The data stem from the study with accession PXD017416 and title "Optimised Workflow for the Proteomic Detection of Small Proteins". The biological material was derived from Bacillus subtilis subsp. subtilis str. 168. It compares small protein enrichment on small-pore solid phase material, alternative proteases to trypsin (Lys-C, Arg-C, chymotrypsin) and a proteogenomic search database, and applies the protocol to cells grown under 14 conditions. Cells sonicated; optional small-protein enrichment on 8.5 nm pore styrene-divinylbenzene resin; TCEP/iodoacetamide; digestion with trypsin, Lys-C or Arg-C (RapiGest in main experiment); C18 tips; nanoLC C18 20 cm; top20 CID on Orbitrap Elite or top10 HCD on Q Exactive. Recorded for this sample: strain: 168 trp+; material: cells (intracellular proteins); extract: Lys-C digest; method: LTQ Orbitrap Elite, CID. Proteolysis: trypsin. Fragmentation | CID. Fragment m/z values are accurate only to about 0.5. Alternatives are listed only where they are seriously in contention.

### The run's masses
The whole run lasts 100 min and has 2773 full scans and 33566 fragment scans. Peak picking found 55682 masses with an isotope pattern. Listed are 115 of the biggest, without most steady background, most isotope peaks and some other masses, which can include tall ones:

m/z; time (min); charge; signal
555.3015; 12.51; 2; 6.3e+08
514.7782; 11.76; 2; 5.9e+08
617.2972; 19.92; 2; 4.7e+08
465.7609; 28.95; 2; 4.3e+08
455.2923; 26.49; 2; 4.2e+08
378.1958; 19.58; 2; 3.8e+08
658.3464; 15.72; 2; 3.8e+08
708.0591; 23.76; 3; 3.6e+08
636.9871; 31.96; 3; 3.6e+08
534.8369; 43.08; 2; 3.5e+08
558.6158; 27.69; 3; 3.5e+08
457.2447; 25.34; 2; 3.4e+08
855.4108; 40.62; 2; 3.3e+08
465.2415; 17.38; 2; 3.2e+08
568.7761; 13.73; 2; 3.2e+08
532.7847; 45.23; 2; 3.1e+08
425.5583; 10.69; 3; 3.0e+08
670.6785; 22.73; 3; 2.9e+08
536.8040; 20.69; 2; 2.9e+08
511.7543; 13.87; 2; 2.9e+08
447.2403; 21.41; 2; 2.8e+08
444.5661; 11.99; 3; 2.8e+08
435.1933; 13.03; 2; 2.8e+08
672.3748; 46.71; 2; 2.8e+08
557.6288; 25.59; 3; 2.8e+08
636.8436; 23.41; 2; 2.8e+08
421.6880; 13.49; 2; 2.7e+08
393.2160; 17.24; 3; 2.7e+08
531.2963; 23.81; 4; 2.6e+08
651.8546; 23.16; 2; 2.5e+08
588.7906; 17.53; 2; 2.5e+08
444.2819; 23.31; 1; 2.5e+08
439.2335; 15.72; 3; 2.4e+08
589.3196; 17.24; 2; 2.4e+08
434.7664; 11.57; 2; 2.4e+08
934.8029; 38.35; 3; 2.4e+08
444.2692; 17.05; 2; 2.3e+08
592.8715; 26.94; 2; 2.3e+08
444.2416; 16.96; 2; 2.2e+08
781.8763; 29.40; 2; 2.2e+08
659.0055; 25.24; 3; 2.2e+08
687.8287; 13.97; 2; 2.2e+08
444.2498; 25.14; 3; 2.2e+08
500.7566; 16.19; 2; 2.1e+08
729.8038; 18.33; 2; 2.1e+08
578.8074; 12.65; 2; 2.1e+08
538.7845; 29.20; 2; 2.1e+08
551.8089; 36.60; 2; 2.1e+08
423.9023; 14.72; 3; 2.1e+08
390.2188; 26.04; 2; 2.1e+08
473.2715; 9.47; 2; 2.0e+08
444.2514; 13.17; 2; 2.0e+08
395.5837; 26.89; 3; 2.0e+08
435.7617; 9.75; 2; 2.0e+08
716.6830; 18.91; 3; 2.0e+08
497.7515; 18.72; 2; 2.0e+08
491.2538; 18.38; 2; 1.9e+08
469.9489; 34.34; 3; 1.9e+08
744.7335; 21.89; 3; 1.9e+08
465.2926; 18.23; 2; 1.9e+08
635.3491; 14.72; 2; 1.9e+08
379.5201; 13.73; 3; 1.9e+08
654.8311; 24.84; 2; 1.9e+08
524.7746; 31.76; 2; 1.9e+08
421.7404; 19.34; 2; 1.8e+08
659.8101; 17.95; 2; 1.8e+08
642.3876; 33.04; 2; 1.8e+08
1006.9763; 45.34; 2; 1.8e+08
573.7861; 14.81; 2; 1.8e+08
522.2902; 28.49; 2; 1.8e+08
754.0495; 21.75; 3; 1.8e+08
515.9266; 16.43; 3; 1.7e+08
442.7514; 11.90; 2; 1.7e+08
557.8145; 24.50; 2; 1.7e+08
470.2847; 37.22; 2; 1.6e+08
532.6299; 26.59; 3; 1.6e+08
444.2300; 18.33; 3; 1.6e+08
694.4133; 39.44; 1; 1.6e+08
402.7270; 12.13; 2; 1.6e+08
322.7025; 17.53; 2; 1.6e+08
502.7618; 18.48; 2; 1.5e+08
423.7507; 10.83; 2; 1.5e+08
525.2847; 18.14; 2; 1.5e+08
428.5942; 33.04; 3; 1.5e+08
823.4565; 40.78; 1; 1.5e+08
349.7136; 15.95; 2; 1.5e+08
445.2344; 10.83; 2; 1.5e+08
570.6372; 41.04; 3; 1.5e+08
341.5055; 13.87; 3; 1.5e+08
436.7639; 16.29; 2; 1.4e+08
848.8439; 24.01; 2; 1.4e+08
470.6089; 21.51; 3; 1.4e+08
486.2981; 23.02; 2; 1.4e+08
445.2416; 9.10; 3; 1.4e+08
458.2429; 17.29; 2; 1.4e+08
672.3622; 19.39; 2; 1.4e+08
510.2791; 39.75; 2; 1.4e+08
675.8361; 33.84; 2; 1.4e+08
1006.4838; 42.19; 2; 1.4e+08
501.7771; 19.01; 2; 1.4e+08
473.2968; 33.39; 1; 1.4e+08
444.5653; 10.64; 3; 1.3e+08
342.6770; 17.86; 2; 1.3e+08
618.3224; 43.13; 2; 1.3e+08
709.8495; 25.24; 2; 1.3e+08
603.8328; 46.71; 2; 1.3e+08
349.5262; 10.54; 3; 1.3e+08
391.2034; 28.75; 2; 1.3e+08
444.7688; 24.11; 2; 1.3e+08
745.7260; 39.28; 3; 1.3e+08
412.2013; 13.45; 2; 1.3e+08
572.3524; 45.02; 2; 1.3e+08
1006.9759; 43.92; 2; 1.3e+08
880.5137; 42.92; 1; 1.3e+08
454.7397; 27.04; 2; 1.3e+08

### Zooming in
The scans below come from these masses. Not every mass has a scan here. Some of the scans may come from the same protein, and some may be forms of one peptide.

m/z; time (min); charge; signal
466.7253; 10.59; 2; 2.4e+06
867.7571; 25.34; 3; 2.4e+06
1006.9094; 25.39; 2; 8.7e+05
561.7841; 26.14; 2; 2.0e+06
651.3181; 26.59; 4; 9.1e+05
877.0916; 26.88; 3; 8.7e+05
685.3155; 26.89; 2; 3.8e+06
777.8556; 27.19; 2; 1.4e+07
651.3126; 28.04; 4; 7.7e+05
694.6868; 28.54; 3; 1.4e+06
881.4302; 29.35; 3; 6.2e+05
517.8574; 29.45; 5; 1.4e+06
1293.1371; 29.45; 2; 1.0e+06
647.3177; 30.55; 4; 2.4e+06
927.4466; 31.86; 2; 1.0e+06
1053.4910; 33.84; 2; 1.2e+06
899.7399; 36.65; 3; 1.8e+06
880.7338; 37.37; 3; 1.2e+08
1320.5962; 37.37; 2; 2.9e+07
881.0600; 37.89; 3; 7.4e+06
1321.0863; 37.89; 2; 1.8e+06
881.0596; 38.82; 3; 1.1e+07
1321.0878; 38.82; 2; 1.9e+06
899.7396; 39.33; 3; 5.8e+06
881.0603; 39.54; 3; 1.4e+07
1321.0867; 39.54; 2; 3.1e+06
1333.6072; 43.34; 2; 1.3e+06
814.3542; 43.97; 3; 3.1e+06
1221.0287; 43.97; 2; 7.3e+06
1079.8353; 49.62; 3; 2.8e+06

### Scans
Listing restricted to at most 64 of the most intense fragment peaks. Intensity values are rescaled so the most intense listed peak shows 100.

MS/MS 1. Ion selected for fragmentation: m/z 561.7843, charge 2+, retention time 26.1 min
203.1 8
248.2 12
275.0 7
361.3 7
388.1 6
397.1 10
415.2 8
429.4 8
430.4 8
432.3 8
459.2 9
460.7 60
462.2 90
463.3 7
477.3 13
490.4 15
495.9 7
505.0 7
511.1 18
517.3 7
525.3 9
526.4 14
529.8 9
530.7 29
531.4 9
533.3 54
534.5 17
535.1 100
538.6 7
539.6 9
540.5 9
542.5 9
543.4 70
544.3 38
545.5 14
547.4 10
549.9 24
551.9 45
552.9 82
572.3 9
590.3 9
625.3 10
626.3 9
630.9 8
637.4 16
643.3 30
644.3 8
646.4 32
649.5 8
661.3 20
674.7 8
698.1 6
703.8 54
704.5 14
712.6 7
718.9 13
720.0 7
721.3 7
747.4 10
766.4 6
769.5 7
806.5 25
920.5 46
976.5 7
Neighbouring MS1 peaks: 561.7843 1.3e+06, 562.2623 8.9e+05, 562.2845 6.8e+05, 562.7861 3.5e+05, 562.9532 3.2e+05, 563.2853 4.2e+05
Matched peaks:
ion	m/z
y4+	462.2
y5+ +A	533.3
y6+ +L	646.4
y7+ +C[Carbamidomethyl]	806.5
y8+ +N	920.5
y8++	460.7
b2+ +TT	203.1
b4+ +NC[Carbamidomethyl]	477.3
b5+ +L	590.3
b6+ +A	661.3
b9+ +PFA	976.5
b4-H2O+	459.2
b5-H2O+	572.3
b6-H2O+	643.3
p-H2O++	552.9
y4+ isotope	463.3
Match: TTNC[Carbamidomethyl]LAPFAK (confidence 0.99)
From: Glyceraldehyde-3-phosphate dehydrogenase 1 (gapA, P09124)

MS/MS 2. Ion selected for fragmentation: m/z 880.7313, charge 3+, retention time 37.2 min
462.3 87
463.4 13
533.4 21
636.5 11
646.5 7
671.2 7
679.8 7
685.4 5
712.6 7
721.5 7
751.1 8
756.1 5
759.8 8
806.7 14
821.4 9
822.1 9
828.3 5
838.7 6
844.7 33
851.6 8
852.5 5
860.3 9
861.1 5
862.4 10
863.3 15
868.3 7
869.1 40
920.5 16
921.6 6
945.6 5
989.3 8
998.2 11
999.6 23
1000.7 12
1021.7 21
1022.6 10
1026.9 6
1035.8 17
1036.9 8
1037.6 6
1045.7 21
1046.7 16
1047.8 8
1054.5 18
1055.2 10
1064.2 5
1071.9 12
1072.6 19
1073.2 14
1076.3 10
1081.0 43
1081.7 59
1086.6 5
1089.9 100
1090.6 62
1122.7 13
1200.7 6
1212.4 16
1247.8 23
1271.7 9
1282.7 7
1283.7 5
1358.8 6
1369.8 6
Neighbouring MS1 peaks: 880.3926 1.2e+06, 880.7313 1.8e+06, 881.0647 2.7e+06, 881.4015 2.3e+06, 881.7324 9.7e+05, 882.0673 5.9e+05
Compared with scan 1, the neutral mass is about 1517.62 Da heavier. The peaks in common include scan 1's y4+, y5+, y6+, y7+ and y8+.
Matched peaks:
ion	m/z
y4+	462.3
y5+ +A	533.4
y6+ +L	646.5
y7+ +C[Carbamidomethyl]	806.7
y8+ +N	920.5
y9+ +T	1021.7
y10+ +T	1122.7
y11+ +C[Carbamidomethyl]	1282.7
y12+ +S	1369.8
y12++	685.4
y15++ +SNA	821.4
b9+	999.6
b10+ +S	1086.6
b11+ +N	1200.7
b12+ +A	1271.7
b12++	636.5
b13+ +S	1358.8
b18++	998.2
b19++ +L	1054.5
b20++ +A	1089.9
b22++ +PF	1212.4
b23++ +A	1247.8
y16-H2O++	869.1
b14-H2O++	751.1
b19-H2O++	1045.7
b20-H2O++	1081.0
y4+ isotope	463.4
y8+ isotope	921.6
b9+ isotope	1000.7
y9+ isotope	1022.6
y11+ isotope	1283.7
Match: YDAANHDVISNASC[Carbamidomethyl]TTNC[Carbamidomethyl]LAPFAK (confidence 0.99)
From: Glyceraldehyde-3-phosphate dehydrogenase 1 (gapA, P09124)

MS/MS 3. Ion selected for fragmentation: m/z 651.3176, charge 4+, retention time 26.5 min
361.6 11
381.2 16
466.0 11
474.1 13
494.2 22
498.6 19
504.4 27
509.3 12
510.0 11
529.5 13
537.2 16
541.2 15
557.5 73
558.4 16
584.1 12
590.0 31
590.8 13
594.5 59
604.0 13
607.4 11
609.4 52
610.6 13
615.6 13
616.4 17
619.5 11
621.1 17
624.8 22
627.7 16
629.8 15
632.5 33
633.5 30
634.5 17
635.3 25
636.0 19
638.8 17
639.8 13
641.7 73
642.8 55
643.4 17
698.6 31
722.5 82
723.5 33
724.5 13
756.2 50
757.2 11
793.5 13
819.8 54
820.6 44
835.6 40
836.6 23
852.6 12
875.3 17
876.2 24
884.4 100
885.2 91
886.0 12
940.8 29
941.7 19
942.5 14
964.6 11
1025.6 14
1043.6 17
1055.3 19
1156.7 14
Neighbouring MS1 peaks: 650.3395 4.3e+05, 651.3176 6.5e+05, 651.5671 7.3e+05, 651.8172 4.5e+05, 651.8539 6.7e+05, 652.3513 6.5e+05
Matched peaks:
ion	m/z
y3+ +PHK	381.2
y4+ +L	494.2
y5+ +D	609.4
y6+ +L	722.5
y7+ +I	835.6
y8+ +Q[Deamidated]	964.6
b9++	509.3
b11++ +YT	641.7
b12++ +N	698.6
b13++ +D	756.2
b15++ +QQ[Deamidated]	884.4
b15+++	590.0
b16++ +I	940.8
b18++ +LD	1055.3
b11-H2O++	632.5
b8++ or b12+++	466.0
b7+ or y13++	793.5
b14++ or b21+++	819.8
y5+ isotope	610.6
y6+ isotope	723.5
y7+ isotope	836.6
Match: RGMM[Oxidation]TTVHSYTNDQQ[Deamidated]ILDLPHK (confidence 0.50); alternatively RGM[Oxidation]MTTVHSYTNDQQ[Deamidated]ILDLPHK (confidence 0.25); alternatively RGM[Oxidation]MTTVHSYTN[Deamidated]DQQILDLPHK (confidence 0.10); alternatively RGM[Oxidation]MTTVHSYTNDQQILDLPHK isolated at M+1 (confidence 0.05)
From: Glyceraldehyde-3-phosphate dehydrogenase 1 (gapA, P09124)

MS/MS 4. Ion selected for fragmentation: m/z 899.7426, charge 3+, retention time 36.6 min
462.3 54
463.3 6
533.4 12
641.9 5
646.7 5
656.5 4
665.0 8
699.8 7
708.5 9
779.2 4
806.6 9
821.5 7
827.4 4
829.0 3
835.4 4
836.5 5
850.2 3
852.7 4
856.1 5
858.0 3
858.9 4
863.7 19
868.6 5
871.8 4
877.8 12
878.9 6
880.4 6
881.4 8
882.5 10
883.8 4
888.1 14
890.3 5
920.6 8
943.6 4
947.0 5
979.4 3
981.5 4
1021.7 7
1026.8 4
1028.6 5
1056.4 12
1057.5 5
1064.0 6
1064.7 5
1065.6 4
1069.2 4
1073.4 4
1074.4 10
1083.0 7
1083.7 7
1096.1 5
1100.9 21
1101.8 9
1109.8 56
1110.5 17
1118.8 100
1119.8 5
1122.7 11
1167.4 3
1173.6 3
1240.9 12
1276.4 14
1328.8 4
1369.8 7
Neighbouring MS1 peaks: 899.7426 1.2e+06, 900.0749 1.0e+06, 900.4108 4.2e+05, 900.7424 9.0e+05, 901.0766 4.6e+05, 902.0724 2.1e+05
Matched peaks:
ion	m/z
y4+	462.3
y5+ +A	533.4
y6+ +L	646.7
y7+ +C[Carbamidomethyl]	806.6
y8+ +N	920.6
y9+ +T	1021.7
y10+ +T	1122.7
y12+ +SC[Carbamidomethyl]	1369.8
y15++ +SNA	821.5
y16++ +I	877.8
y20++	1110.5
b8+	943.6
b9+ +I	1056.4
b12+ +SNA	1328.8
b12++	665.0
b13++ +S	708.5
b19++	1083.0
b20++ +A	1118.8
b22++ +PF	1240.9
b23++ +A	1276.4
b7-NH3+	827.4
y4+ isotope	463.3
b9+ isotope	1057.5
Match: [Carbamidomethyl]-YDAANHDVISNASC[Carbamidomethyl]TTNC[Carbamidomethyl]LAPFAK (confidence 0.40); alternatively YD[Carbamidomethyl]AANHDVISNASC[Carbamidomethyl]TTNC[Carbamidomethyl]LAPFAK (confidence 0.20); alternatively YDAANH[Carbamidomethyl]DVISNASC[Carbamidomethyl]TTNC[Carbamidomethyl]LAPFAK (confidence 0.05); alternatively another sequence or form (confidence 0.35)
From: Glyceraldehyde-3-phosphate dehydrogenase 1 (gapA, P09124), if the peptide is right

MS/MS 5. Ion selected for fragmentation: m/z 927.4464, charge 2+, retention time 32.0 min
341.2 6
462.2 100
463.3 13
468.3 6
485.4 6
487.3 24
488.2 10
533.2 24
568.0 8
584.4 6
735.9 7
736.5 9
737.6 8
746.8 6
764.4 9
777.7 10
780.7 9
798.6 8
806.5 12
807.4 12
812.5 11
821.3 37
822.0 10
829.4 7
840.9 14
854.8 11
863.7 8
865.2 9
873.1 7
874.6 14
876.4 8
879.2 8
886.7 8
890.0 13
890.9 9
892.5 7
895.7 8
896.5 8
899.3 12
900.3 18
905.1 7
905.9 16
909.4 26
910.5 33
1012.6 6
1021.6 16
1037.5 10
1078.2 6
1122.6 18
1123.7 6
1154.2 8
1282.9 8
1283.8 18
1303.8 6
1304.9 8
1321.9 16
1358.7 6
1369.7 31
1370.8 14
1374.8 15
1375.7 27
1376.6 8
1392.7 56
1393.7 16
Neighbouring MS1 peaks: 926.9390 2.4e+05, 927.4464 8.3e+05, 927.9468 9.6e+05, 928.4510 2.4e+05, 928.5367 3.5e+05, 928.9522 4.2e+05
Against scan 1, the neutral mass is about 731.32 Da heavier. Shared peaks include that scan's y4+, y5+ and y7+. Moved by the same mass: that scan's b6+ to 1392.7 (b13+ here).
Matched peaks:
ion	m/z
y4+	462.2
y5+ +A	533.2
y7+ +C[Carbamidomethyl]L	806.5
y9+ +TN	1021.6
y10+ +T	1122.6
y12+ +SC[Carbamidomethyl]	1369.7
y15++ +SNA	821.3
b5+	485.4
b13+	1392.7
b5-NH3+	468.3
b12-H2O+	1303.8
b13-NH3+	1375.7
y4+ isotope	463.3
y10+ isotope	1123.7
y12+ isotope	1370.8
b13-NH3+ isotope	1376.6
b13+ isotope	1393.7
Match: VISNASC[Carbamidomethyl]TTNC[Carbamidomethyl]LAPFAK (confidence 0.99)
From: Glyceraldehyde-3-phosphate dehydrogenase 1 (gapA, P09124)

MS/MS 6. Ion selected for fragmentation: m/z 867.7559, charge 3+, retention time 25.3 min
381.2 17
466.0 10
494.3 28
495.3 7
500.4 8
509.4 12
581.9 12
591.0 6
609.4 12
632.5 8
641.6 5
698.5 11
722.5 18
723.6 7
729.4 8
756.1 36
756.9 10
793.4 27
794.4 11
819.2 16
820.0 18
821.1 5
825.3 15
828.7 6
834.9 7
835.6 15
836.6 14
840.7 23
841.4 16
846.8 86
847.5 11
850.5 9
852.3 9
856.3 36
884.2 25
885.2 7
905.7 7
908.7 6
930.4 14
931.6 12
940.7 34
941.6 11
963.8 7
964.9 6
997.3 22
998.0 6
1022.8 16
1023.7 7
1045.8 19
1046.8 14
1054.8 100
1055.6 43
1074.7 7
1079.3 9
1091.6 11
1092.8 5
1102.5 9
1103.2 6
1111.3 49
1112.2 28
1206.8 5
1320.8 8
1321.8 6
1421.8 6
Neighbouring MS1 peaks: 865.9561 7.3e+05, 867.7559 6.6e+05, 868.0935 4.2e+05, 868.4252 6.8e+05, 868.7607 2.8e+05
Matched peaks:
ion	m/z
y3+ +PHK	381.2
y4+ +L	494.3
y5+ +D	609.4
y6+ +L	722.5
y7+ +I	835.6
y9+ +QQ	1091.6
y11+ +ND	1320.8
y12+ +T	1421.8
b7+	793.4
b8+ +H	930.4
b9++ +S	509.4
b10++ +Y	591.0
b11++ +T	641.6
b12++ +N	698.5
b13++ +D	756.1
b14++ +Q	820.0
b15++ +Q	884.2
b16++ +I	940.7
b17++ +L	997.3
b18++ +D	1054.8
b19++ +L	1111.3
y9-NH3+	1074.7
b11-H2O++	632.5
b16-H2O++	931.6
b8++ or b12+++	466.0
y4+ isotope	495.3
y6+ isotope	723.6
b7+ isotope	794.4
y9+ isotope	1092.8
y11+ isotope	1321.8
Match: RGMM[Oxidation]TTVHSYTNDQQILDLPHK (confidence 0.55); alternatively RGM[Oxidation]MTTVHSYTNDQQILDLPHK (confidence 0.40)
From: Glyceraldehyde-3-phosphate dehydrogenase 1 (gapA, P09124)

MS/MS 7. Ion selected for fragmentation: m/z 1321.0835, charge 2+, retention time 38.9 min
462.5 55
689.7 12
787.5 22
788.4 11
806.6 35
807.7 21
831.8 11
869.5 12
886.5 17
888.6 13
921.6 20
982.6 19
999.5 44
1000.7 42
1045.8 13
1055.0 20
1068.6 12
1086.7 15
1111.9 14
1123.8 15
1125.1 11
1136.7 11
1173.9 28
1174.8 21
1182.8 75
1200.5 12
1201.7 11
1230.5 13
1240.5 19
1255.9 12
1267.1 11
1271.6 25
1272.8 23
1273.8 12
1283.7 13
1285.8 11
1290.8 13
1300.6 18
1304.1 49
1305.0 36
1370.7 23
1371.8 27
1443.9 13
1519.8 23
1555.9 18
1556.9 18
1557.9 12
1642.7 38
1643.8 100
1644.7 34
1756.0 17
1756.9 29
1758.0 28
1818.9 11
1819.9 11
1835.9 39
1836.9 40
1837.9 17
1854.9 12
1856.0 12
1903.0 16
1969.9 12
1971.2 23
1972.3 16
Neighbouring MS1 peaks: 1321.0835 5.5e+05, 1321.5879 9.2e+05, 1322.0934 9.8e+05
Against scan 2, the neutral mass is about 0.98 Da heavier. Shared peaks include scan 2's b9+, b10+, b11+, b12+, y4+ and y7+.
Matched peaks:
ion	m/z
y4+	462.5
y7+ +C[Carbamidomethyl]LA	806.6
y8+ +N[Deamidated]	921.6
y10+ +TT	1123.8
y11+ +C[Carbamidomethyl]	1283.7
y12+ +S	1370.7
y14+ +NA	1555.9
y15+ +S	1642.7
y16+ +I	1756.0
y17+ +V	1854.9
y18+ +D	1969.9
b7+	787.5
b8+ +V	886.5
b9+ +I	999.5
b10+ +S	1086.7
b11+ +N	1200.5
b12+ +A	1271.6
b17+	1835.9
b8-NH3+	869.5
b9-NH3+	982.6
b10-H2O+	1068.6
b17-NH3+	1818.9
b7+ isotope	788.4
y7+ isotope	807.7
b11+ isotope	1201.7
y14+ isotope	1556.9
b17-NH3+ isotope	1819.9
b17+ isotope	1836.9
y17+ isotope	1856.0
Match: YDAANHDVISNASC[Carbamidomethyl]TTN[Deamidated]C[Carbamidomethyl]LAPFAK (confidence 0.99)
From: Glyceraldehyde-3-phosphate dehydrogenase 1 (gapA, P09124)

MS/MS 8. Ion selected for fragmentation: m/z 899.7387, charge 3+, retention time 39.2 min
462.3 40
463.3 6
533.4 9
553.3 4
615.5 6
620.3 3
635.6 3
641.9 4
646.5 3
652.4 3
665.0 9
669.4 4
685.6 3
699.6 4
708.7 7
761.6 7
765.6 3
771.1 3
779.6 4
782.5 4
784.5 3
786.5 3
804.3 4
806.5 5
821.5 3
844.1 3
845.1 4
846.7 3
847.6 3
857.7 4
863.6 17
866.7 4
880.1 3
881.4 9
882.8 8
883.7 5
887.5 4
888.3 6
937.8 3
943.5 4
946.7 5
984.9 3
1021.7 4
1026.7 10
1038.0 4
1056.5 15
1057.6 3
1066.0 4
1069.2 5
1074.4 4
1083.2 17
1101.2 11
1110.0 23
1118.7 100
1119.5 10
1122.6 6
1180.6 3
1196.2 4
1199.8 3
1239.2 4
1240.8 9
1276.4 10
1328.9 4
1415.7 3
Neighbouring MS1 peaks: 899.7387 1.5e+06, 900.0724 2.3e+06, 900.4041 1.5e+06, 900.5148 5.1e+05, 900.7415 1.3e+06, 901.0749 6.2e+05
Relative to scan 2, the neutral mass is about 57.02 Da heavier. Shared peaks include that scan's y4+, y5+, y6+, y7+, y10+, y12++ and y15++. Shifted by that mass, divided by the ion's charge: that scan's b9+ to 1056.5, b12++ to 665.0, b13+ to 1415.7, b18++ to 1026.7, b19++ to 1083.2.
Matched peaks:
ion	m/z
y4+	462.3
y5+ +A	533.4
y6+ +L	646.5
y7+ +C[Carbamidomethyl]	806.5
y10+ +TTN	1122.6
y11++ +C[Carbamidomethyl]	641.9
y12++ +S	685.6
y15++ +SNA	821.5
y23++	1239.2
b8+	943.5
b9+ +I	1056.5
b12++ +SNA	665.0
b13+ +S	1415.7
b18++	1026.7
b19++ +L	1083.2
b20++ +A	1118.7
b22++ +PF	1240.8
b23++ +A	1276.4
y4+ isotope	463.3
b9+ isotope	1057.6
Match: [Carbamidomethyl]-YDAANHDVISNASC[Carbamidomethyl]TTNC[Carbamidomethyl]LAPFAK (confidence 0.55); alternatively YDAANH[Carbamidomethyl]DVISNASC[Carbamidomethyl]TTNC[Carbamidomethyl]LAPFAK (confidence 0.05); alternatively YD[Carbamidomethyl]AANHDVISNASC[Carbamidomethyl]TTNC[Carbamidomethyl]LAPFAK (confidence 0.05); alternatively another sequence or form (confidence 0.35)
From: Glyceraldehyde-3-phosphate dehydrogenase 1 (gapA, P09124), if the peptide is right

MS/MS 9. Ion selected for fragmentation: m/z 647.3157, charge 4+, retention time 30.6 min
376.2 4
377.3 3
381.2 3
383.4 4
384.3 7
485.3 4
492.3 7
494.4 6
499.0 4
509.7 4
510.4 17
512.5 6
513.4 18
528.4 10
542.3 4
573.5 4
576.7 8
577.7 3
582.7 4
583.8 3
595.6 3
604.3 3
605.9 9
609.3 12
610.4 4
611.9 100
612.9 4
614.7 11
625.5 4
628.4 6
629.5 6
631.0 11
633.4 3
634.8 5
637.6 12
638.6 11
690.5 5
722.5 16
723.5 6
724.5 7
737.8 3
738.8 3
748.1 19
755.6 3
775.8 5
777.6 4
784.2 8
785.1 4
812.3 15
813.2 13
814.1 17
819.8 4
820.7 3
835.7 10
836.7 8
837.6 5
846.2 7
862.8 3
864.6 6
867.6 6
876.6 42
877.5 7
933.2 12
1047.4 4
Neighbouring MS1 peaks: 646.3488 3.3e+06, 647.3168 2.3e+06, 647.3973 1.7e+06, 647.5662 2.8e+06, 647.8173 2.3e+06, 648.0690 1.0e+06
Matched peaks:
ion	m/z
y3+ +PHK	381.2
y4+ +L	494.4
y5+ +D	609.3
y6+ +L	722.5
y7+ +I	835.7
b11++	633.4
b12++ +N	690.5
b13++ +D	748.1
b14++ +Q[Deamidated]	812.3
b15++ +Q	876.6
b16++ +I	933.2
b21+++	814.1
y5+ isotope	610.4
y6+ isotope	723.5
Match: RGMMTTVHSYTNDQ[Deamidated]QILDLPHK (confidence 0.60); alternatively RGMMTTVHSYTNDQQ[Deamidated]ILDLPHK (confidence 0.20); alternatively RGMMTTVHSYTN[Deamidated]DQQILDLPHK (confidence 0.15)
From: Glyceraldehyde-3-phosphate dehydrogenase 1 (gapA, P09124)

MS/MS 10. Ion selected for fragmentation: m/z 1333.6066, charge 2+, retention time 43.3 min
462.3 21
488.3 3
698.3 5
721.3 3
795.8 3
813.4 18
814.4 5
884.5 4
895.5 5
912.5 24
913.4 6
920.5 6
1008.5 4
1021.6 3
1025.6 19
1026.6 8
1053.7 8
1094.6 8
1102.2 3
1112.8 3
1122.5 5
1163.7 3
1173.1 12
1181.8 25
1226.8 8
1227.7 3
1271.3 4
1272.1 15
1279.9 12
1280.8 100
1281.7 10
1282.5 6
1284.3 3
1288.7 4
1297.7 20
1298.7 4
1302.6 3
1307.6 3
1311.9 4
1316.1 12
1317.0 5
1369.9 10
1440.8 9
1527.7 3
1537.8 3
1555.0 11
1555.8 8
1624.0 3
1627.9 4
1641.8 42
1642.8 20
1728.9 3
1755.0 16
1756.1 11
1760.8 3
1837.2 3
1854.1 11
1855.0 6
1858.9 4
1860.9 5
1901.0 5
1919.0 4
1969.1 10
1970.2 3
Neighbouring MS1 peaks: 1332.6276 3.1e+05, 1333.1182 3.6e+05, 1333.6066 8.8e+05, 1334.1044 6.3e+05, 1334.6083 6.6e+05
Compared with scan 2, the neutral mass is about 26.03 Da heavier. Recurring here: that scan's y4+, y8+, y9+, y10+ and y12+. Moved by the same mass: scan 2's b9+ to 1025.6, b10+ to 1112.8, b11+ to 1226.8, b12+ to 1297.7.
Matched peaks:
ion	m/z
y4+	462.3
y8+	920.5
y9+ +T	1021.6
y10+ +T	1122.5
y12+ +SC[Carbamidomethyl]	1369.9
y13+ +A	1440.8
y14+ +N	1555.0
y15+ +S	1641.8
y16+ +I	1755.0
y17+ +V	1854.1
y18+ +D	1969.1
y19++ +H	1053.7
y22++ +AAN	1181.8
b6+	698.3
b7+ +D	813.4
b8+ +V	912.5
b9+ +I	1025.6
b10+ +S	1112.8
b11+ +N	1226.8
b12+ +A	1297.7
b17+	1860.9
y14-NH3+	1537.8
y15-H2O+	1624.0
b8-NH3+	895.5
b9-NH3+	1008.5
b10-H2O+	1094.6
b12-H2O+	1279.9
b12-NH3+	1280.8
b14-NH3+	1527.7
b15-H2O+	1627.9
b16-H2O+	1728.9
a8+	884.5
b7+ isotope	814.4
b8+ isotope	913.4
b9+ isotope	1026.6
b11+ isotope	1227.7
b12-NH3+ isotope	1281.7
b12+ isotope	1298.7
y14+ isotope	1555.8
y15+ isotope	1642.8
y16+ isotope	1756.1
y17+ isotope	1855.0
y18+ isotope	1970.2
Match: [Delta:H(2)C(2)]-YDAANHDVISNASC[Carbamidomethyl]TTNC[Carbamidomethyl]LAPFAK (confidence 0.80); alternatively another sequence or form (confidence 0.20)
From: Glyceraldehyde-3-phosphate dehydrogenase 1 (gapA, P09124), if the peptide is right

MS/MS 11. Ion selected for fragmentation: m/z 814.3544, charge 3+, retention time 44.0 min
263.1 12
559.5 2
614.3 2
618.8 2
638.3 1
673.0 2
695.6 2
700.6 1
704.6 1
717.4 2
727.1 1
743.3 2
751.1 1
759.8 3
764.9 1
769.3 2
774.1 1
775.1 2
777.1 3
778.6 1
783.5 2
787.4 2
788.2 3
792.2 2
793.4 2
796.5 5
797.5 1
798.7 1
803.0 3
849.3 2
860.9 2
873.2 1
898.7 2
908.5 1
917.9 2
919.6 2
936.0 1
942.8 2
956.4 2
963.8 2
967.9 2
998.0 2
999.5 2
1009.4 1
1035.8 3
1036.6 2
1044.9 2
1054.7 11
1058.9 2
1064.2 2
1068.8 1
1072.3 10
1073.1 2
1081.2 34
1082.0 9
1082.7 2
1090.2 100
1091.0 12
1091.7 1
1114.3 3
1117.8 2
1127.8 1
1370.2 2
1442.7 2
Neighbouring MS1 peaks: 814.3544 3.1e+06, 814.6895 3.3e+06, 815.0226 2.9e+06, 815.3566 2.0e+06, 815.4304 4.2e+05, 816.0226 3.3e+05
Relative to scan 2, this peptide measures about 199.13 Da lighter. Shared peaks include that scan's b18++, b19++ and b20++. Shifted by that mass: that scan's y4+ to 263.1 (y2+ here).
Matched peaks:
ion	m/z
y2+ +PF	263.1
y13+	1442.7
b7+	787.4
b14++	759.8
b16++ +TT	860.9
b18++ +NC[Carbamidomethyl]	998.0
b19++ +L	1054.7
b20++ +A	1090.2
y20-H2O++	1073.1
b20-H2O++	1081.2
Match: YDAANHDVISNASC[Carbamidomethyl]TTNC[Carbamidomethyl]LAPF (confidence 0.90)
From: Glyceraldehyde-3-phosphate dehydrogenase 1 (gapA, P09124)

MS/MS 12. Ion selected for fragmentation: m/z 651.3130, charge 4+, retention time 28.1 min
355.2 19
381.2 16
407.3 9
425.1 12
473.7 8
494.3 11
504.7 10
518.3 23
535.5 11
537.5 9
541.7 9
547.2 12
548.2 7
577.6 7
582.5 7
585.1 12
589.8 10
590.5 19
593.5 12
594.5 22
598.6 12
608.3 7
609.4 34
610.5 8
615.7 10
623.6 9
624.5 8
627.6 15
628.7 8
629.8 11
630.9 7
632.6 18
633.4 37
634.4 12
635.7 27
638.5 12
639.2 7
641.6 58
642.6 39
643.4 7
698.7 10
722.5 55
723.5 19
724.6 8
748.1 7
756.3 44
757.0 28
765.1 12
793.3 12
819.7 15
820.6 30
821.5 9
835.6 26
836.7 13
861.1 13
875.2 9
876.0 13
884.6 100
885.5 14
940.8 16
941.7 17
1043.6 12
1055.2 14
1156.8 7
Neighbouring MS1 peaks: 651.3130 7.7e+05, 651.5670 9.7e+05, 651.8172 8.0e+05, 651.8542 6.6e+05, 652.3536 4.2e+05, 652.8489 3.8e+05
Matched peaks:
ion	m/z
y3+ +PHK	381.2
y4+ +L	494.3
y5+ +D	609.4
y6+ +L	722.5
y7+ +I	835.6
b11++	641.6
b13++ +N[Deamidated]D	756.3
b14++ +Q	820.6
b15++ +Q	884.6
b16++ +I	940.8
b18++ +LD	1055.2
b7+ or y13++	793.3
y5+ isotope	610.5
y6+ isotope	723.5
y7+ isotope	836.7
Match: RGM[Oxidation]MTTVHSYTN[Deamidated]DQQILDLPHK (confidence 0.50); alternatively RGM[Oxidation]MTTVHSYTNDQQ[Deamidated]ILDLPHK (confidence 0.15); alternatively RGMM[Oxidation]TTVHSYTNDQQ[Deamidated]ILDLPHK (confidence 0.15); alternatively RGM[Oxidation]MTTVHSYTNDQ[Deamidated]QILDLPHK (confidence 0.10)
From: Glyceraldehyde-3-phosphate dehydrogenase 1 (gapA, P09124)

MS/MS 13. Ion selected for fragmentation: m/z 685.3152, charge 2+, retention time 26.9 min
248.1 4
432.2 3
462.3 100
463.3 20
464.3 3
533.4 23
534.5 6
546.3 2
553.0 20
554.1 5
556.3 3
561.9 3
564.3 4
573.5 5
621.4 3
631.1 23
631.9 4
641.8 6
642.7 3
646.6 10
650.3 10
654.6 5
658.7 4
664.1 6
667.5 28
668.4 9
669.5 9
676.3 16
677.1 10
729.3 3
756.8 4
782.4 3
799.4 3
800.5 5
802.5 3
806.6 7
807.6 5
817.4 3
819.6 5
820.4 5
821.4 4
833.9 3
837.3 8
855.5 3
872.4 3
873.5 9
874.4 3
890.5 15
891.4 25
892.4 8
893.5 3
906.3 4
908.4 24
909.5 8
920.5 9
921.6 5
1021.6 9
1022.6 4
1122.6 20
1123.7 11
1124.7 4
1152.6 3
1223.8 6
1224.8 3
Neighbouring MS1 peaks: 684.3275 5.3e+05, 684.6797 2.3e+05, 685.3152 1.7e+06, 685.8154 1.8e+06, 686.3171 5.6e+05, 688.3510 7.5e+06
Compared with scan 1, the neutral mass is about 247.06 Da heavier. The peaks in common include scan 1's y4+, y5+, y6+, y7+ and y8+. Shifted by that mass: that scan's b5+ to 837.3 (b7+ here), b6+ to 908.4 (b8+ here).
Matched peaks:
ion	m/z
y4+	462.3
y5+ +A	533.4
y6+ +L	646.6
y7+ +C[Carbamidomethyl]	806.6
y8+ +N	920.5
y9+ +T	1021.6
y10+ +T	1122.6
y10++	561.9
b2+ +SC[Carbamidomethyl]	248.1
b5+ +TTN	564.3
b7+ +C[Carbamidomethyl]L	837.3
b8+ +A	908.4
b10+ +PF	1152.6
y10-H2O++	553.0
b4-H2O+	432.2
b5-H2O+	546.3
b7-NH3+	820.4
b8-H2O+	890.5
b8-NH3+	891.4
p-H2O++	676.3
y4+ isotope	463.3
y5+ isotope	534.5
y7+ isotope	807.6
b8-NH3+ isotope	892.4
b8+ isotope	909.5
y8+ isotope	921.6
y9+ isotope	1022.6
y10+ isotope	1123.7
Match: SC[Carbamidomethyl]TTNC[Carbamidomethyl]LAPFAK (confidence 0.99)
From: Glyceraldehyde-3-phosphate dehydrogenase 1 (gapA, P09124)

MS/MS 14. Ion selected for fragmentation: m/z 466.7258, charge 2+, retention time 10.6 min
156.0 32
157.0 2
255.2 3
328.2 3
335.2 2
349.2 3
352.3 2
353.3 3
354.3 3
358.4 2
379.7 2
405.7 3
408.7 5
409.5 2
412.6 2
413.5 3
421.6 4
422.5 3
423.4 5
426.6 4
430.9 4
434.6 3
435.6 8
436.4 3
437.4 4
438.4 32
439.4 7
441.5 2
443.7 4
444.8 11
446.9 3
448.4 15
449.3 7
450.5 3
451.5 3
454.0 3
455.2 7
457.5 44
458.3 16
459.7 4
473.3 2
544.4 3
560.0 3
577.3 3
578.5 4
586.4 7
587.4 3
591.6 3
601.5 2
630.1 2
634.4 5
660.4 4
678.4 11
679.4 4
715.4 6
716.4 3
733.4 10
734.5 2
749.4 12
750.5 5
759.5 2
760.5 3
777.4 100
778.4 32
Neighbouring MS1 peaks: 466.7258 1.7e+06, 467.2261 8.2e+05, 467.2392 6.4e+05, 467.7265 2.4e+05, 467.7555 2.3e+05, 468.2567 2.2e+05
Matched peaks:
ion	m/z
y1+ +H	156.0
y2+ +V	255.2
b5+	577.3
b6+ +T	678.4
b7+ +V	777.4
b3-NH3+	328.2
b6-H2O+	660.4
b7-H2O+	759.5
a7+	749.4
b6+ isotope	679.4
b7+ isotope	778.4
Match: RGMMTTVH (confidence 0.95)
From: Glyceraldehyde-3-phosphate dehydrogenase 1 (gapA, P09124)

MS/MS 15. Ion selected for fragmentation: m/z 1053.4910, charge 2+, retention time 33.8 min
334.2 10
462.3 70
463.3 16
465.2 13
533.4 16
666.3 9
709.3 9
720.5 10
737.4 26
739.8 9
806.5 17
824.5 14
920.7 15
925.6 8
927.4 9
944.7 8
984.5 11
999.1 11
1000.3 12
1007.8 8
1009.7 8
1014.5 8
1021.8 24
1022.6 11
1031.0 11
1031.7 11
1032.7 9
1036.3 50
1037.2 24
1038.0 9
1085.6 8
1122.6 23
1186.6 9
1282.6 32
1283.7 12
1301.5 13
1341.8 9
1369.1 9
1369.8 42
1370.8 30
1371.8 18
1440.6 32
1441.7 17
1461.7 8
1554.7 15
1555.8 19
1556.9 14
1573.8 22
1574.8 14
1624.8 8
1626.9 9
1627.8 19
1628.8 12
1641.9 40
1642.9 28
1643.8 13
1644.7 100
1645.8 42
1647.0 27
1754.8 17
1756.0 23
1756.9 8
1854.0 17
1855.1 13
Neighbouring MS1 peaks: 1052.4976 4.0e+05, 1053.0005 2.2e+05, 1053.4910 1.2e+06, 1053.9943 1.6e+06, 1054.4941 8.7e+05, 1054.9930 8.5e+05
Compared with scan 5, the neutral mass is about 252.09 Da heavier. Shared peaks include scan 5's y4+, y5+, y7+, y10+ and y12+. Moved by the same mass: that scan's b5+ to 737.4 (b7+ here), b13+ to 1644.7 (b15+ here).
Matched peaks:
ion	m/z
y4+	462.3
y5+ +A	533.4
y7+ +C[Carbamidomethyl]L	806.5
y10+ +TTN	1122.6
y11+ +C[Carbamidomethyl]	1282.6
y12+ +S	1369.8
y13+ +A	1440.6
y14+ +N	1554.7
y15+ +S	1641.9
y16+ +I	1754.8
y17+ +V	1854.0
y17++	927.4
b4+	465.2
b6+ +SN	666.3
b7+ +A	737.4
b8+ +S	824.5
b9+ +C[Carbamidomethyl]	984.5
b10+ +T	1085.6
b11+ +T	1186.6
b14+ +NC[Carbamidomethyl]L	1573.8
b15+ +A	1644.7
y15-NH3+	1624.8
b3-H2O+	334.2
b7-NH3+	720.5
b14-H2O+	1555.8
b15-NH3+	1627.8
a7+	709.3
y4+ isotope	463.3
y11+ isotope	1283.7
y12+ isotope	1370.8
y13+ isotope	1441.7
b14-H2O+ isotope	1556.9
b14+ isotope	1574.8
b15-NH3+ isotope	1628.8
y15+ isotope	1642.9
b15+ isotope	1645.8
y17+ isotope	1855.1
Match: HDVISNASC[Carbamidomethyl]TTNC[Carbamidomethyl]LAPFAK (confidence 0.99)
From: Glyceraldehyde-3-phosphate dehydrogenase 1 (gapA, P09124)

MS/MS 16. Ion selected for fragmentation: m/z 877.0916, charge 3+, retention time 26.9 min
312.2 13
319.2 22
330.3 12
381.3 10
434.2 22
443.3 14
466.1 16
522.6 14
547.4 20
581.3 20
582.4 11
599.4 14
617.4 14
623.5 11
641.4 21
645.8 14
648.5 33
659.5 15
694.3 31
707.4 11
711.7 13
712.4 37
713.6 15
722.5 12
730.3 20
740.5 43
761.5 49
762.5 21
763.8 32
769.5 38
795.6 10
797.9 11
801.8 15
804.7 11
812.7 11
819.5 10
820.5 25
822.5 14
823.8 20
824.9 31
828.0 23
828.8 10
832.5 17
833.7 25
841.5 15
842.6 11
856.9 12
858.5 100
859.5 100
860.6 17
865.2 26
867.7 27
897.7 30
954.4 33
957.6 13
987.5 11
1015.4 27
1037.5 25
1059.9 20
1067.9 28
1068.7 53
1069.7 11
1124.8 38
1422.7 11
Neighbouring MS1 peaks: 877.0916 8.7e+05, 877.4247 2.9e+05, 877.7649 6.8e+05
Matched peaks: none
Match: no reliable match

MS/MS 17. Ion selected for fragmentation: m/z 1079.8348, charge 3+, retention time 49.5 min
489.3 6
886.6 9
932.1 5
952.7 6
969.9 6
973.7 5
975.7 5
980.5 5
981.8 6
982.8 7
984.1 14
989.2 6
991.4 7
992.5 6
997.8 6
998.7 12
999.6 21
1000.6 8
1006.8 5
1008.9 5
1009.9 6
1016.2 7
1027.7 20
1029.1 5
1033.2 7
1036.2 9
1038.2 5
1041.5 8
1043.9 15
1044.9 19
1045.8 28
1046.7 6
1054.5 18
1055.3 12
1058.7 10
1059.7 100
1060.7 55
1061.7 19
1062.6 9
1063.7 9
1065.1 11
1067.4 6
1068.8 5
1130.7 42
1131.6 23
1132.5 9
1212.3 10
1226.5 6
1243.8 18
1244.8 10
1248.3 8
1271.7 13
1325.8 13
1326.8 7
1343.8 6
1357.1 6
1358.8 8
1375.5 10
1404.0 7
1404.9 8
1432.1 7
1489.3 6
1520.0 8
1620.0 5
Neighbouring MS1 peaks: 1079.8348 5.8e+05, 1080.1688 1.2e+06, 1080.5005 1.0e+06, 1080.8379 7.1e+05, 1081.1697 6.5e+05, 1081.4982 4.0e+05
Against scan 2, the neutral mass is about 597.31 Da heavier. Shared peaks include that scan's b9+, b12+, b13+, b19++ and b22++. Shifted by that mass, divided by the ion's charge: that scan's y4+ to 1059.7 (y9+ here), y5+ to 1130.7 (y10+ here), y6+ to 1243.8 (y11+ here), y7+ to 1404.0 (y12+ here), y12++ to 984.1 (y17++ here).
Matched peaks:
ion	m/z
y4+	489.3
y9+	1059.7
y10+ +A	1130.7
y11+ +L	1243.8
y12+ +C[Carbamidomethyl]	1404.0
y17++	984.1
b8+	886.6
b9+ +I	999.6
b12+ +SNA	1271.7
b13+ +S	1358.8
b19++	1054.5
b22++ +APF	1212.3
b24++ +AK[Formyl]	1325.8
b25++ +V	1375.5
a10+	1058.7
b9+ isotope	1000.6
y9+ isotope	1060.7
y10+ isotope	1131.6
y11+ isotope	1244.8
Match: YDAANHDVISNASC[Carbamidomethyl]TTNC[Carbamidomethyl]LAPFAK[Formyl]VLNDK (confidence 0.90)
From: Glyceraldehyde-3-phosphate dehydrogenase 1 (gapA, P09124)

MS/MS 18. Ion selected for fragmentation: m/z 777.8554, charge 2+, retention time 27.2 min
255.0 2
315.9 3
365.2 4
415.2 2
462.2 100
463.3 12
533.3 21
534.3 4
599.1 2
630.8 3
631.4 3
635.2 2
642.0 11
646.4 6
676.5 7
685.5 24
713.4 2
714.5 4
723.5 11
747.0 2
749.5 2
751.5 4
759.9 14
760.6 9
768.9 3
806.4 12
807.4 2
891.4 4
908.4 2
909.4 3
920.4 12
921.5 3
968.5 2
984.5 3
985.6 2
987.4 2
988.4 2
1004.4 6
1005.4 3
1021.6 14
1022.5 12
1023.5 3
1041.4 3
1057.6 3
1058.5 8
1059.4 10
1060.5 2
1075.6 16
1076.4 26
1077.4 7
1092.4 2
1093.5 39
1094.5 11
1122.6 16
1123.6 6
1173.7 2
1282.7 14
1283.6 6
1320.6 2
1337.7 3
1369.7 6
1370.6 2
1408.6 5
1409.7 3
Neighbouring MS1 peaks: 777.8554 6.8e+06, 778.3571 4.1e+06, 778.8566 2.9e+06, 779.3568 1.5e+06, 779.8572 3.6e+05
Compared with scan 13, the neutral mass is about 185.08 Da heavier. Recurring here: that scan's y4+, y5+, y6+, y7+, y8+, y9+ and y10+. Moved by the same mass: scan 13's b8+ to 1093.5 (b10+ here), b10+ to 1337.7 (b12+ here).
Matched peaks:
ion	m/z
y3+ +FAK	365.2
y4+ +P	462.2
y5+ +A	533.3
y6+ +L	646.4
y7+ +C[Carbamidomethyl]	806.4
y8+ +N	920.4
y9+ +T	1021.6
y10+ +T	1122.6
y11+ +C[Carbamidomethyl]	1282.7
y11++	642.0
y12+ +S	1369.7
y12++	685.5
b5+	534.3
b6+ +T	635.2
b8+ +NC[Carbamidomethyl]	909.4
b10+ +LA	1093.5
b12+ +PF	1337.7
b13+ +A	1408.6
b3-H2O+	255.0
b4-H2O+	415.2
b8-H2O+	891.4
b9-H2O+	1004.4
b10-H2O+	1075.6
b10-NH3+	1076.4
b12-NH3+	1320.6
p-H2O++	768.9
y4+ isotope	463.3
y7+ isotope	807.4
y8+ isotope	921.5
b10-NH3+ isotope	1077.4
b10+ isotope	1094.5
y10+ isotope	1123.6
y11+ isotope	1283.6
y12+ isotope	1370.6
b13+ isotope	1409.7
Match: NASC[Carbamidomethyl]TTNC[Carbamidomethyl]LAPFAK (confidence 0.99)
From: Glyceraldehyde-3-phosphate dehydrogenase 1 (gapA, P09124)

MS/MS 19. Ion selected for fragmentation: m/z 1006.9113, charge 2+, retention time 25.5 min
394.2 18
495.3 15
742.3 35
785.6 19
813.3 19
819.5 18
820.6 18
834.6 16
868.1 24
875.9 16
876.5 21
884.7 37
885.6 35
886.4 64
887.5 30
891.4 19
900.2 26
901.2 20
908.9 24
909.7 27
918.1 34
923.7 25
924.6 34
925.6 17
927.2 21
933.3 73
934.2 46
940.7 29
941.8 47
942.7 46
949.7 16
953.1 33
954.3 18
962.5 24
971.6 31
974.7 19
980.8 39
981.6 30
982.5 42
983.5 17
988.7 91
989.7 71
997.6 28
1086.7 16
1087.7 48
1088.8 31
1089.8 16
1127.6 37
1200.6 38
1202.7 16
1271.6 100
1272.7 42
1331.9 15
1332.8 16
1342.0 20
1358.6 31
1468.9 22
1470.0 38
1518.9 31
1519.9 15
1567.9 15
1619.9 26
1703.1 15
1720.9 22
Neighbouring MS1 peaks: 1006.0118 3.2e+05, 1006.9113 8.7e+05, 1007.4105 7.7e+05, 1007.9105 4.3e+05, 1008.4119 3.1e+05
Compared with scan 2, this peptide measures about 627.36 Da lighter. The peaks in common include scan 2's b11+, b12+ and b13+. Shifted by that mass: scan 2's y9+ to 394.2 (y3+ here), y10+ to 495.3 (y4+ here), y12+ to 742.3 (y6+ here).
Matched peaks:
ion	m/z
y3+ +TNC[Carbamidomethyl]	394.2
y4+ +T	495.3
y6+ +SC[Carbamidomethyl]	742.3
y7+ +A	813.3
y10+ +ISN	1127.6
y16++	868.1
b8+	886.4
b11+ +ISN	1200.6
b12+ +A	1271.6
b13+ +S	1358.6
b16+ +C[Carbamidomethyl]TT	1720.9
b17++ +N	918.1
b9-NH3+	982.5
b8+ isotope	887.5
b9-NH3+ isotope	983.5
b12+ isotope	1272.7
Match: YDAANHDVISNASC[Carbamidomethyl]TTNC[Carbamidomethyl] (confidence 0.99)
From: Glyceraldehyde-3-phosphate dehydrogenase 1 (gapA, P09124)

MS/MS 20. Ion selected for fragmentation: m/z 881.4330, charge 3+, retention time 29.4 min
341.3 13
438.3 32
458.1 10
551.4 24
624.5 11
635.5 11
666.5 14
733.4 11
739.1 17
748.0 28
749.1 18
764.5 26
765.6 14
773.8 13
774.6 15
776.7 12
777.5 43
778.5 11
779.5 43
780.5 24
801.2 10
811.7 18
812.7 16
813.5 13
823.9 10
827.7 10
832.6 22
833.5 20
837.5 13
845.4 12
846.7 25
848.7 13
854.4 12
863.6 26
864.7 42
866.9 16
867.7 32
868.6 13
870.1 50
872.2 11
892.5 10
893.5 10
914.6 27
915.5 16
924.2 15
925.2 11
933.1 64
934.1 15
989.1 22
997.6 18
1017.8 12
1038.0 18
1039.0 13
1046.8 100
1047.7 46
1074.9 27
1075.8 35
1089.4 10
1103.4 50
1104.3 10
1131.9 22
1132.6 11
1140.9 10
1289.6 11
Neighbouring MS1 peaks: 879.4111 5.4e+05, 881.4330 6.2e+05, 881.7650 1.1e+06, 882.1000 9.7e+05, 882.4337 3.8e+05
Matched peaks:
ion	m/z
y2+ +H[Carbamidomethyl]K	341.3
y3+ +P	438.3
y4+ +L	551.4
y5+ +D	666.5
y6+ +L	779.5
y7+ +I	892.5
y14++	864.7
b7+	777.5
b8+ +H	914.6
b8++	458.1
b13++	748.0
b17++	989.1
b18++ +D	1046.8
b19++ +L	1103.4
b11-H2O++	624.5
b13-H2O++	739.1
b15-H2O++	866.9
b7+ isotope	778.5
y6+ isotope	780.5
b8+ isotope	915.5
Match: RGMMTTVHSYTNDQQILDLPH[Carbamidomethyl]K (confidence 0.40); alternatively another sequence or form (confidence 0.60)
From: Glyceraldehyde-3-phosphate dehydrogenase 1 (gapA, P09124), if the peptide is right

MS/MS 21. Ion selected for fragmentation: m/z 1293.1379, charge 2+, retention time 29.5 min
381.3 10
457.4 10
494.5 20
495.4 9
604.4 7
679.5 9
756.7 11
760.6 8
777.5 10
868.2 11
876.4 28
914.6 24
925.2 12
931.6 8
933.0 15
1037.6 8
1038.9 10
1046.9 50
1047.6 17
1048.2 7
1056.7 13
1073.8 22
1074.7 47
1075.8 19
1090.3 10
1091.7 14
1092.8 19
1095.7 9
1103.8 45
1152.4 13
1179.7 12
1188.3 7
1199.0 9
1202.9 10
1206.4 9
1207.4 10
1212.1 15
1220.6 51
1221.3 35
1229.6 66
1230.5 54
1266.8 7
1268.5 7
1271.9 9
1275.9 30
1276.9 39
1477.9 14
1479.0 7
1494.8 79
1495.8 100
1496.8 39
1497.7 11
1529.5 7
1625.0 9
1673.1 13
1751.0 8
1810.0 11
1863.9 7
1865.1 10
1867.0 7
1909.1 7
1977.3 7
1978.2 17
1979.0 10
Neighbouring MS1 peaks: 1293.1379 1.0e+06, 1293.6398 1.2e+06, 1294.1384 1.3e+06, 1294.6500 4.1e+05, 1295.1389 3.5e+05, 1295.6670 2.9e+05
Matched peaks:
ion	m/z
y3+ +PHK	381.3
y4+ +L	494.5
y9+	1091.7
b7+	777.5
b8+ +H	914.6
b13+	1494.8
b15+ +QQ	1751.0
b16+ +I	1863.9
b17+ +L	1977.3
y9-H2O+	1073.8
y9-NH3+	1074.7
b7-NH3+	760.6
b13-NH3+	1477.9
b18++ or y18-H2O++	1046.9
y4+ isotope	495.4
y9-NH3+ isotope	1075.8
b13-NH3+ isotope	1479.0
Match: RGMMTTVHSYTNDQQILDLPHK (confidence 0.90)
From: Glyceraldehyde-3-phosphate dehydrogenase 1 (gapA, P09124)

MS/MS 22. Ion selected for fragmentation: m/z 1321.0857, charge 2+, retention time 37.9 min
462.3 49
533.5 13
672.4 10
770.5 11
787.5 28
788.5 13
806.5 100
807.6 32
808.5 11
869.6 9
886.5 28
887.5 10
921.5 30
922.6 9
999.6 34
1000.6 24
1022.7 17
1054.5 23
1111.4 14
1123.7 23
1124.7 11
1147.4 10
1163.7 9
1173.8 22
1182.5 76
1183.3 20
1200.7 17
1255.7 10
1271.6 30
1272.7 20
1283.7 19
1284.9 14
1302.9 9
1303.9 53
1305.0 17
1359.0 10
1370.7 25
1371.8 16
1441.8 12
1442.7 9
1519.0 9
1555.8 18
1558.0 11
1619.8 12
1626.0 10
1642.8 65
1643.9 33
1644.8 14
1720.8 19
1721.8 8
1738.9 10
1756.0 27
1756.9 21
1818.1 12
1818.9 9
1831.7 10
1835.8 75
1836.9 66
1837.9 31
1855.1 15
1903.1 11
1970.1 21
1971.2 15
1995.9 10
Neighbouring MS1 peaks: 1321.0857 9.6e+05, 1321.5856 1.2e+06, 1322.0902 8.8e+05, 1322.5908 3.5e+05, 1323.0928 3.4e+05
Same precursor as scan 7. Shared peaks include scan 7's y10+, y11+, y12+, y14+, y15+, y16+, y17+ and y18+.
Matched peaks:
ion	m/z
y4+	462.3
y5+ +A	533.5
y7+ +C[Carbamidomethyl]L	806.5
y8+ +N[Deamidated]	921.5
y9+ +T	1022.7
y10+ +T	1123.7
y11+ +C[Carbamidomethyl]	1283.7
y12+ +S	1370.7
y13+ +A	1441.8
y14+ +N	1555.8
y15+ +S	1642.8
y16+ +I	1756.0
y17+ +V	1855.1
y18+ +D	1970.1
y20++ +NH	1111.4
b6+	672.4
b7+ +D	787.5
b8+ +V	886.5
b9+ +I	999.6
b11+ +SN	1200.7
b12+ +A	1271.6
b13+ +S	1359.0
b14+ +C[Carbamidomethyl]	1519.0
b15+ +T	1619.8
b16+ +T	1720.8
b17+ +N[Deamidated]	1835.8
b18+ +C[Carbamidomethyl]	1995.9
y16-NH3+	1738.9
b7-NH3+	770.5
b8-NH3+ or y16-H2O++	869.6
y22++ or b11-H2O+	1182.5
y7+ isotope	807.6
b8+ isotope	887.5
y8+ isotope	922.6
b9+ isotope	1000.6
y10+ isotope	1124.7
b12+ isotope	1272.7
y12+ isotope	1371.8
y13+ isotope	1442.7
y15+ isotope	1643.9
b16+ isotope	1721.8
y16+ isotope	1756.9
b17+ isotope	1836.9
y18+ isotope	1971.2
Match: YDAANHDVISNASC[Carbamidomethyl]TTN[Deamidated]C[Carbamidomethyl]LAPFAK (confidence 0.99)
From: Glyceraldehyde-3-phosphate dehydrogenase 1 (gapA, P09124)

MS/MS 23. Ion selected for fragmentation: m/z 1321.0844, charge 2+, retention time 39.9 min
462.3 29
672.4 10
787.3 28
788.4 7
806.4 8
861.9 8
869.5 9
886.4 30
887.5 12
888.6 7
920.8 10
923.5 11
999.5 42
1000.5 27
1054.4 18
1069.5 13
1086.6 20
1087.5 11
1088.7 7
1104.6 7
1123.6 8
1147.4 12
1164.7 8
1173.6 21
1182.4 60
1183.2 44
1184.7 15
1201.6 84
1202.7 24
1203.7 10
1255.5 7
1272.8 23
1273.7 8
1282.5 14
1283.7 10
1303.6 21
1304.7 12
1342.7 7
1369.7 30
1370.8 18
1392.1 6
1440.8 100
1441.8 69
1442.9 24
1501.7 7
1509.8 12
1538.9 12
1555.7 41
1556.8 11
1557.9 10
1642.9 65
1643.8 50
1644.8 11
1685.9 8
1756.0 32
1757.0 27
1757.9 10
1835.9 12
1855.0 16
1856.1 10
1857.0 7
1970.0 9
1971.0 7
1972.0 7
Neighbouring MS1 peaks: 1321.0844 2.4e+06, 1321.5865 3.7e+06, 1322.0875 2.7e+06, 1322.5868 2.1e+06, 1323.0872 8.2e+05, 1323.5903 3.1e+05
Same precursor as scan 7. A modification may sit on another residue here, which would move the fragments between the two sites. The peaks in common include scan 7's b17+, y4+, y7+, y14+, y15+, y16+, y17+ and y18+.
Matched peaks:
ion	m/z
y4+	462.3
y7+ +C[Carbamidomethyl]LA	806.4
y8+ +N	920.8
y11+ +C[Carbamidomethyl]TT	1282.5
y12+ +S	1369.7
y13+ +A	1440.8
y14+ +N[Deamidated]	1555.7
y15+ +S	1642.9
y16+ +I	1756.0
y17+ +V	1855.0
y18+ +D	1970.0
y19++ +H	1054.4
y22++ +AAN	1182.4
b6+	672.4
b7+ +D	787.3
b8+ +V	886.4
b9+ +I	999.5
b10+ +S	1086.6
b11+ +N[Deamidated]	1201.6
b12+ +A	1272.8
b17+	1835.9
y10-H2O+	1104.6
b10-NH3+	1069.5
b11-NH3+	1184.7
b12-NH3+	1255.5
b13-NH3+	1342.7
b14-H2O+	1501.7
a11+	1173.6
b8-NH3+ or y16-H2O++	869.5
b7+ isotope	788.4
b8+ isotope	887.5
b9+ isotope	1000.5
b10+ isotope	1087.5
b11+ isotope	1202.7
b12+ isotope	1273.7
y11+ isotope	1283.7
y12+ isotope	1370.8
y13+ isotope	1441.8
y14+ isotope	1556.8
y15+ isotope	1643.8
y16+ isotope	1757.0
y17+ isotope	1856.1
y18+ isotope	1971.0
Match: YDAANHDVISN[Deamidated]ASC[Carbamidomethyl]TTNC[Carbamidomethyl]LAPFAK (confidence 0.98)
From: Glyceraldehyde-3-phosphate dehydrogenase 1 (gapA, P09124)

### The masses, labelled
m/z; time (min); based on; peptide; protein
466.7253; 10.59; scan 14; RGMMTTVH; gapA
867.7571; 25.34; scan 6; RGMM[Oxidation]TTVHSYTNDQQILDLPHK (site uncertain); gapA
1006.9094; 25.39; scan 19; YDAANHDVISNASC[Carbamidomethyl]TTNC[Carbamidomethyl]; gapA
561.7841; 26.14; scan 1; TTNC[Carbamidomethyl]LAPFAK; gapA
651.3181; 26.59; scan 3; RGMM[Oxidation]TTVHSYTNDQQ[Deamidated]ILDLPHK (modification uncertain); gapA
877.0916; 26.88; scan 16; not assigned; -
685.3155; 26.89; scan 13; SC[Carbamidomethyl]TTNC[Carbamidomethyl]LAPFAK; gapA
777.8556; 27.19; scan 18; NASC[Carbamidomethyl]TTNC[Carbamidomethyl]LAPFAK; gapA
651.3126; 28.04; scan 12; RGM[Oxidation]MTTVHSYTN[Deamidated]DQQILDLPHK (site uncertain); gapA
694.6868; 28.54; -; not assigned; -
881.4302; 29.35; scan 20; RGMMTTVHSYTNDQQILDLPH[Carbamidomethyl]K (only a guess); gapA, if the peptide is right
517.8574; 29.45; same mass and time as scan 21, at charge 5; RGMMTTVHSYTNDQQILDLPHK; gapA
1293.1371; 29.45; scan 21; RGMMTTVHSYTNDQQILDLPHK; gapA
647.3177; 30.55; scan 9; RGMMTTVHSYTNDQ[Deamidated]QILDLPHK (site uncertain); gapA
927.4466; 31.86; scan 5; VISNASC[Carbamidomethyl]TTNC[Carbamidomethyl]LAPFAK; gapA
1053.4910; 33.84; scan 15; HDVISNASC[Carbamidomethyl]TTNC[Carbamidomethyl]LAPFAK; gapA
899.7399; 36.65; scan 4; [Carbamidomethyl]-YDAANHDVISNASC[Carbamidomethyl]TTNC[Carbamidomethyl]LAPFAK (only a guess); gapA, if the peptide is right
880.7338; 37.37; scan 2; YDAANHDVISNASC[Carbamidomethyl]TTNC[Carbamidomethyl]LAPFAK; gapA
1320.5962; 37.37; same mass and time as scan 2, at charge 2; YDAANHDVISNASC[Carbamidomethyl]TTNC[Carbamidomethyl]LAPFAK; gapA
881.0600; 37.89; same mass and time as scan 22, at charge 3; YDAANHDVISNASC[Carbamidomethyl]TTN[Deamidated]C[Carbamidomethyl]LAPFAK; gapA
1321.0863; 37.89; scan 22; YDAANHDVISNASC[Carbamidomethyl]TTN[Deamidated]C[Carbamidomethyl]LAPFAK; gapA
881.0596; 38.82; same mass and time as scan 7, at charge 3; YDAANHDVISNASC[Carbamidomethyl]TTN[Deamidated]C[Carbamidomethyl]LAPFAK; gapA
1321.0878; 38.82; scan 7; YDAANHDVISNASC[Carbamidomethyl]TTN[Deamidated]C[Carbamidomethyl]LAPFAK; gapA
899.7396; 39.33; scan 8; [Carbamidomethyl]-YDAANHDVISNASC[Carbamidomethyl]TTNC[Carbamidomethyl]LAPFAK (uncertain); gapA, if the peptide is right
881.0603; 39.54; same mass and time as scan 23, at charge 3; YDAANHDVISN[Deamidated]ASC[Carbamidomethyl]TTNC[Carbamidomethyl]LAPFAK; gapA
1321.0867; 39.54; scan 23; YDAANHDVISN[Deamidated]ASC[Carbamidomethyl]TTNC[Carbamidomethyl]LAPFAK; gapA
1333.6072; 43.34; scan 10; [Delta:H(2)C(2)]-YDAANHDVISNASC[Carbamidomethyl]TTNC[Carbamidomethyl]LAPFAK (uncertain); gapA, if the peptide is right
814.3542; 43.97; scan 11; YDAANHDVISNASC[Carbamidomethyl]TTNC[Carbamidomethyl]LAPF; gapA
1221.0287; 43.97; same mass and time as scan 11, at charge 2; YDAANHDVISNASC[Carbamidomethyl]TTNC[Carbamidomethyl]LAPF; gapA
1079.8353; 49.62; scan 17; YDAANHDVISNASC[Carbamidomethyl]TTNC[Carbamidomethyl]LAPFAK[Formyl]VLNDK; gapA

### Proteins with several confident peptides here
- Scans 1, 2, 3, 5, 6, 7, 9, 11, 12, 13, 14, 15, 17, 18, 19, 21, 22 and 23: 11 peptides of Glyceraldehyde-3-phosphate dehydrogenase 1 (gapA, P09124). These scans cover residues 139-167 and 172-193 of its 335 residues. Scans 4, 8, 10 and 20 may belong here too.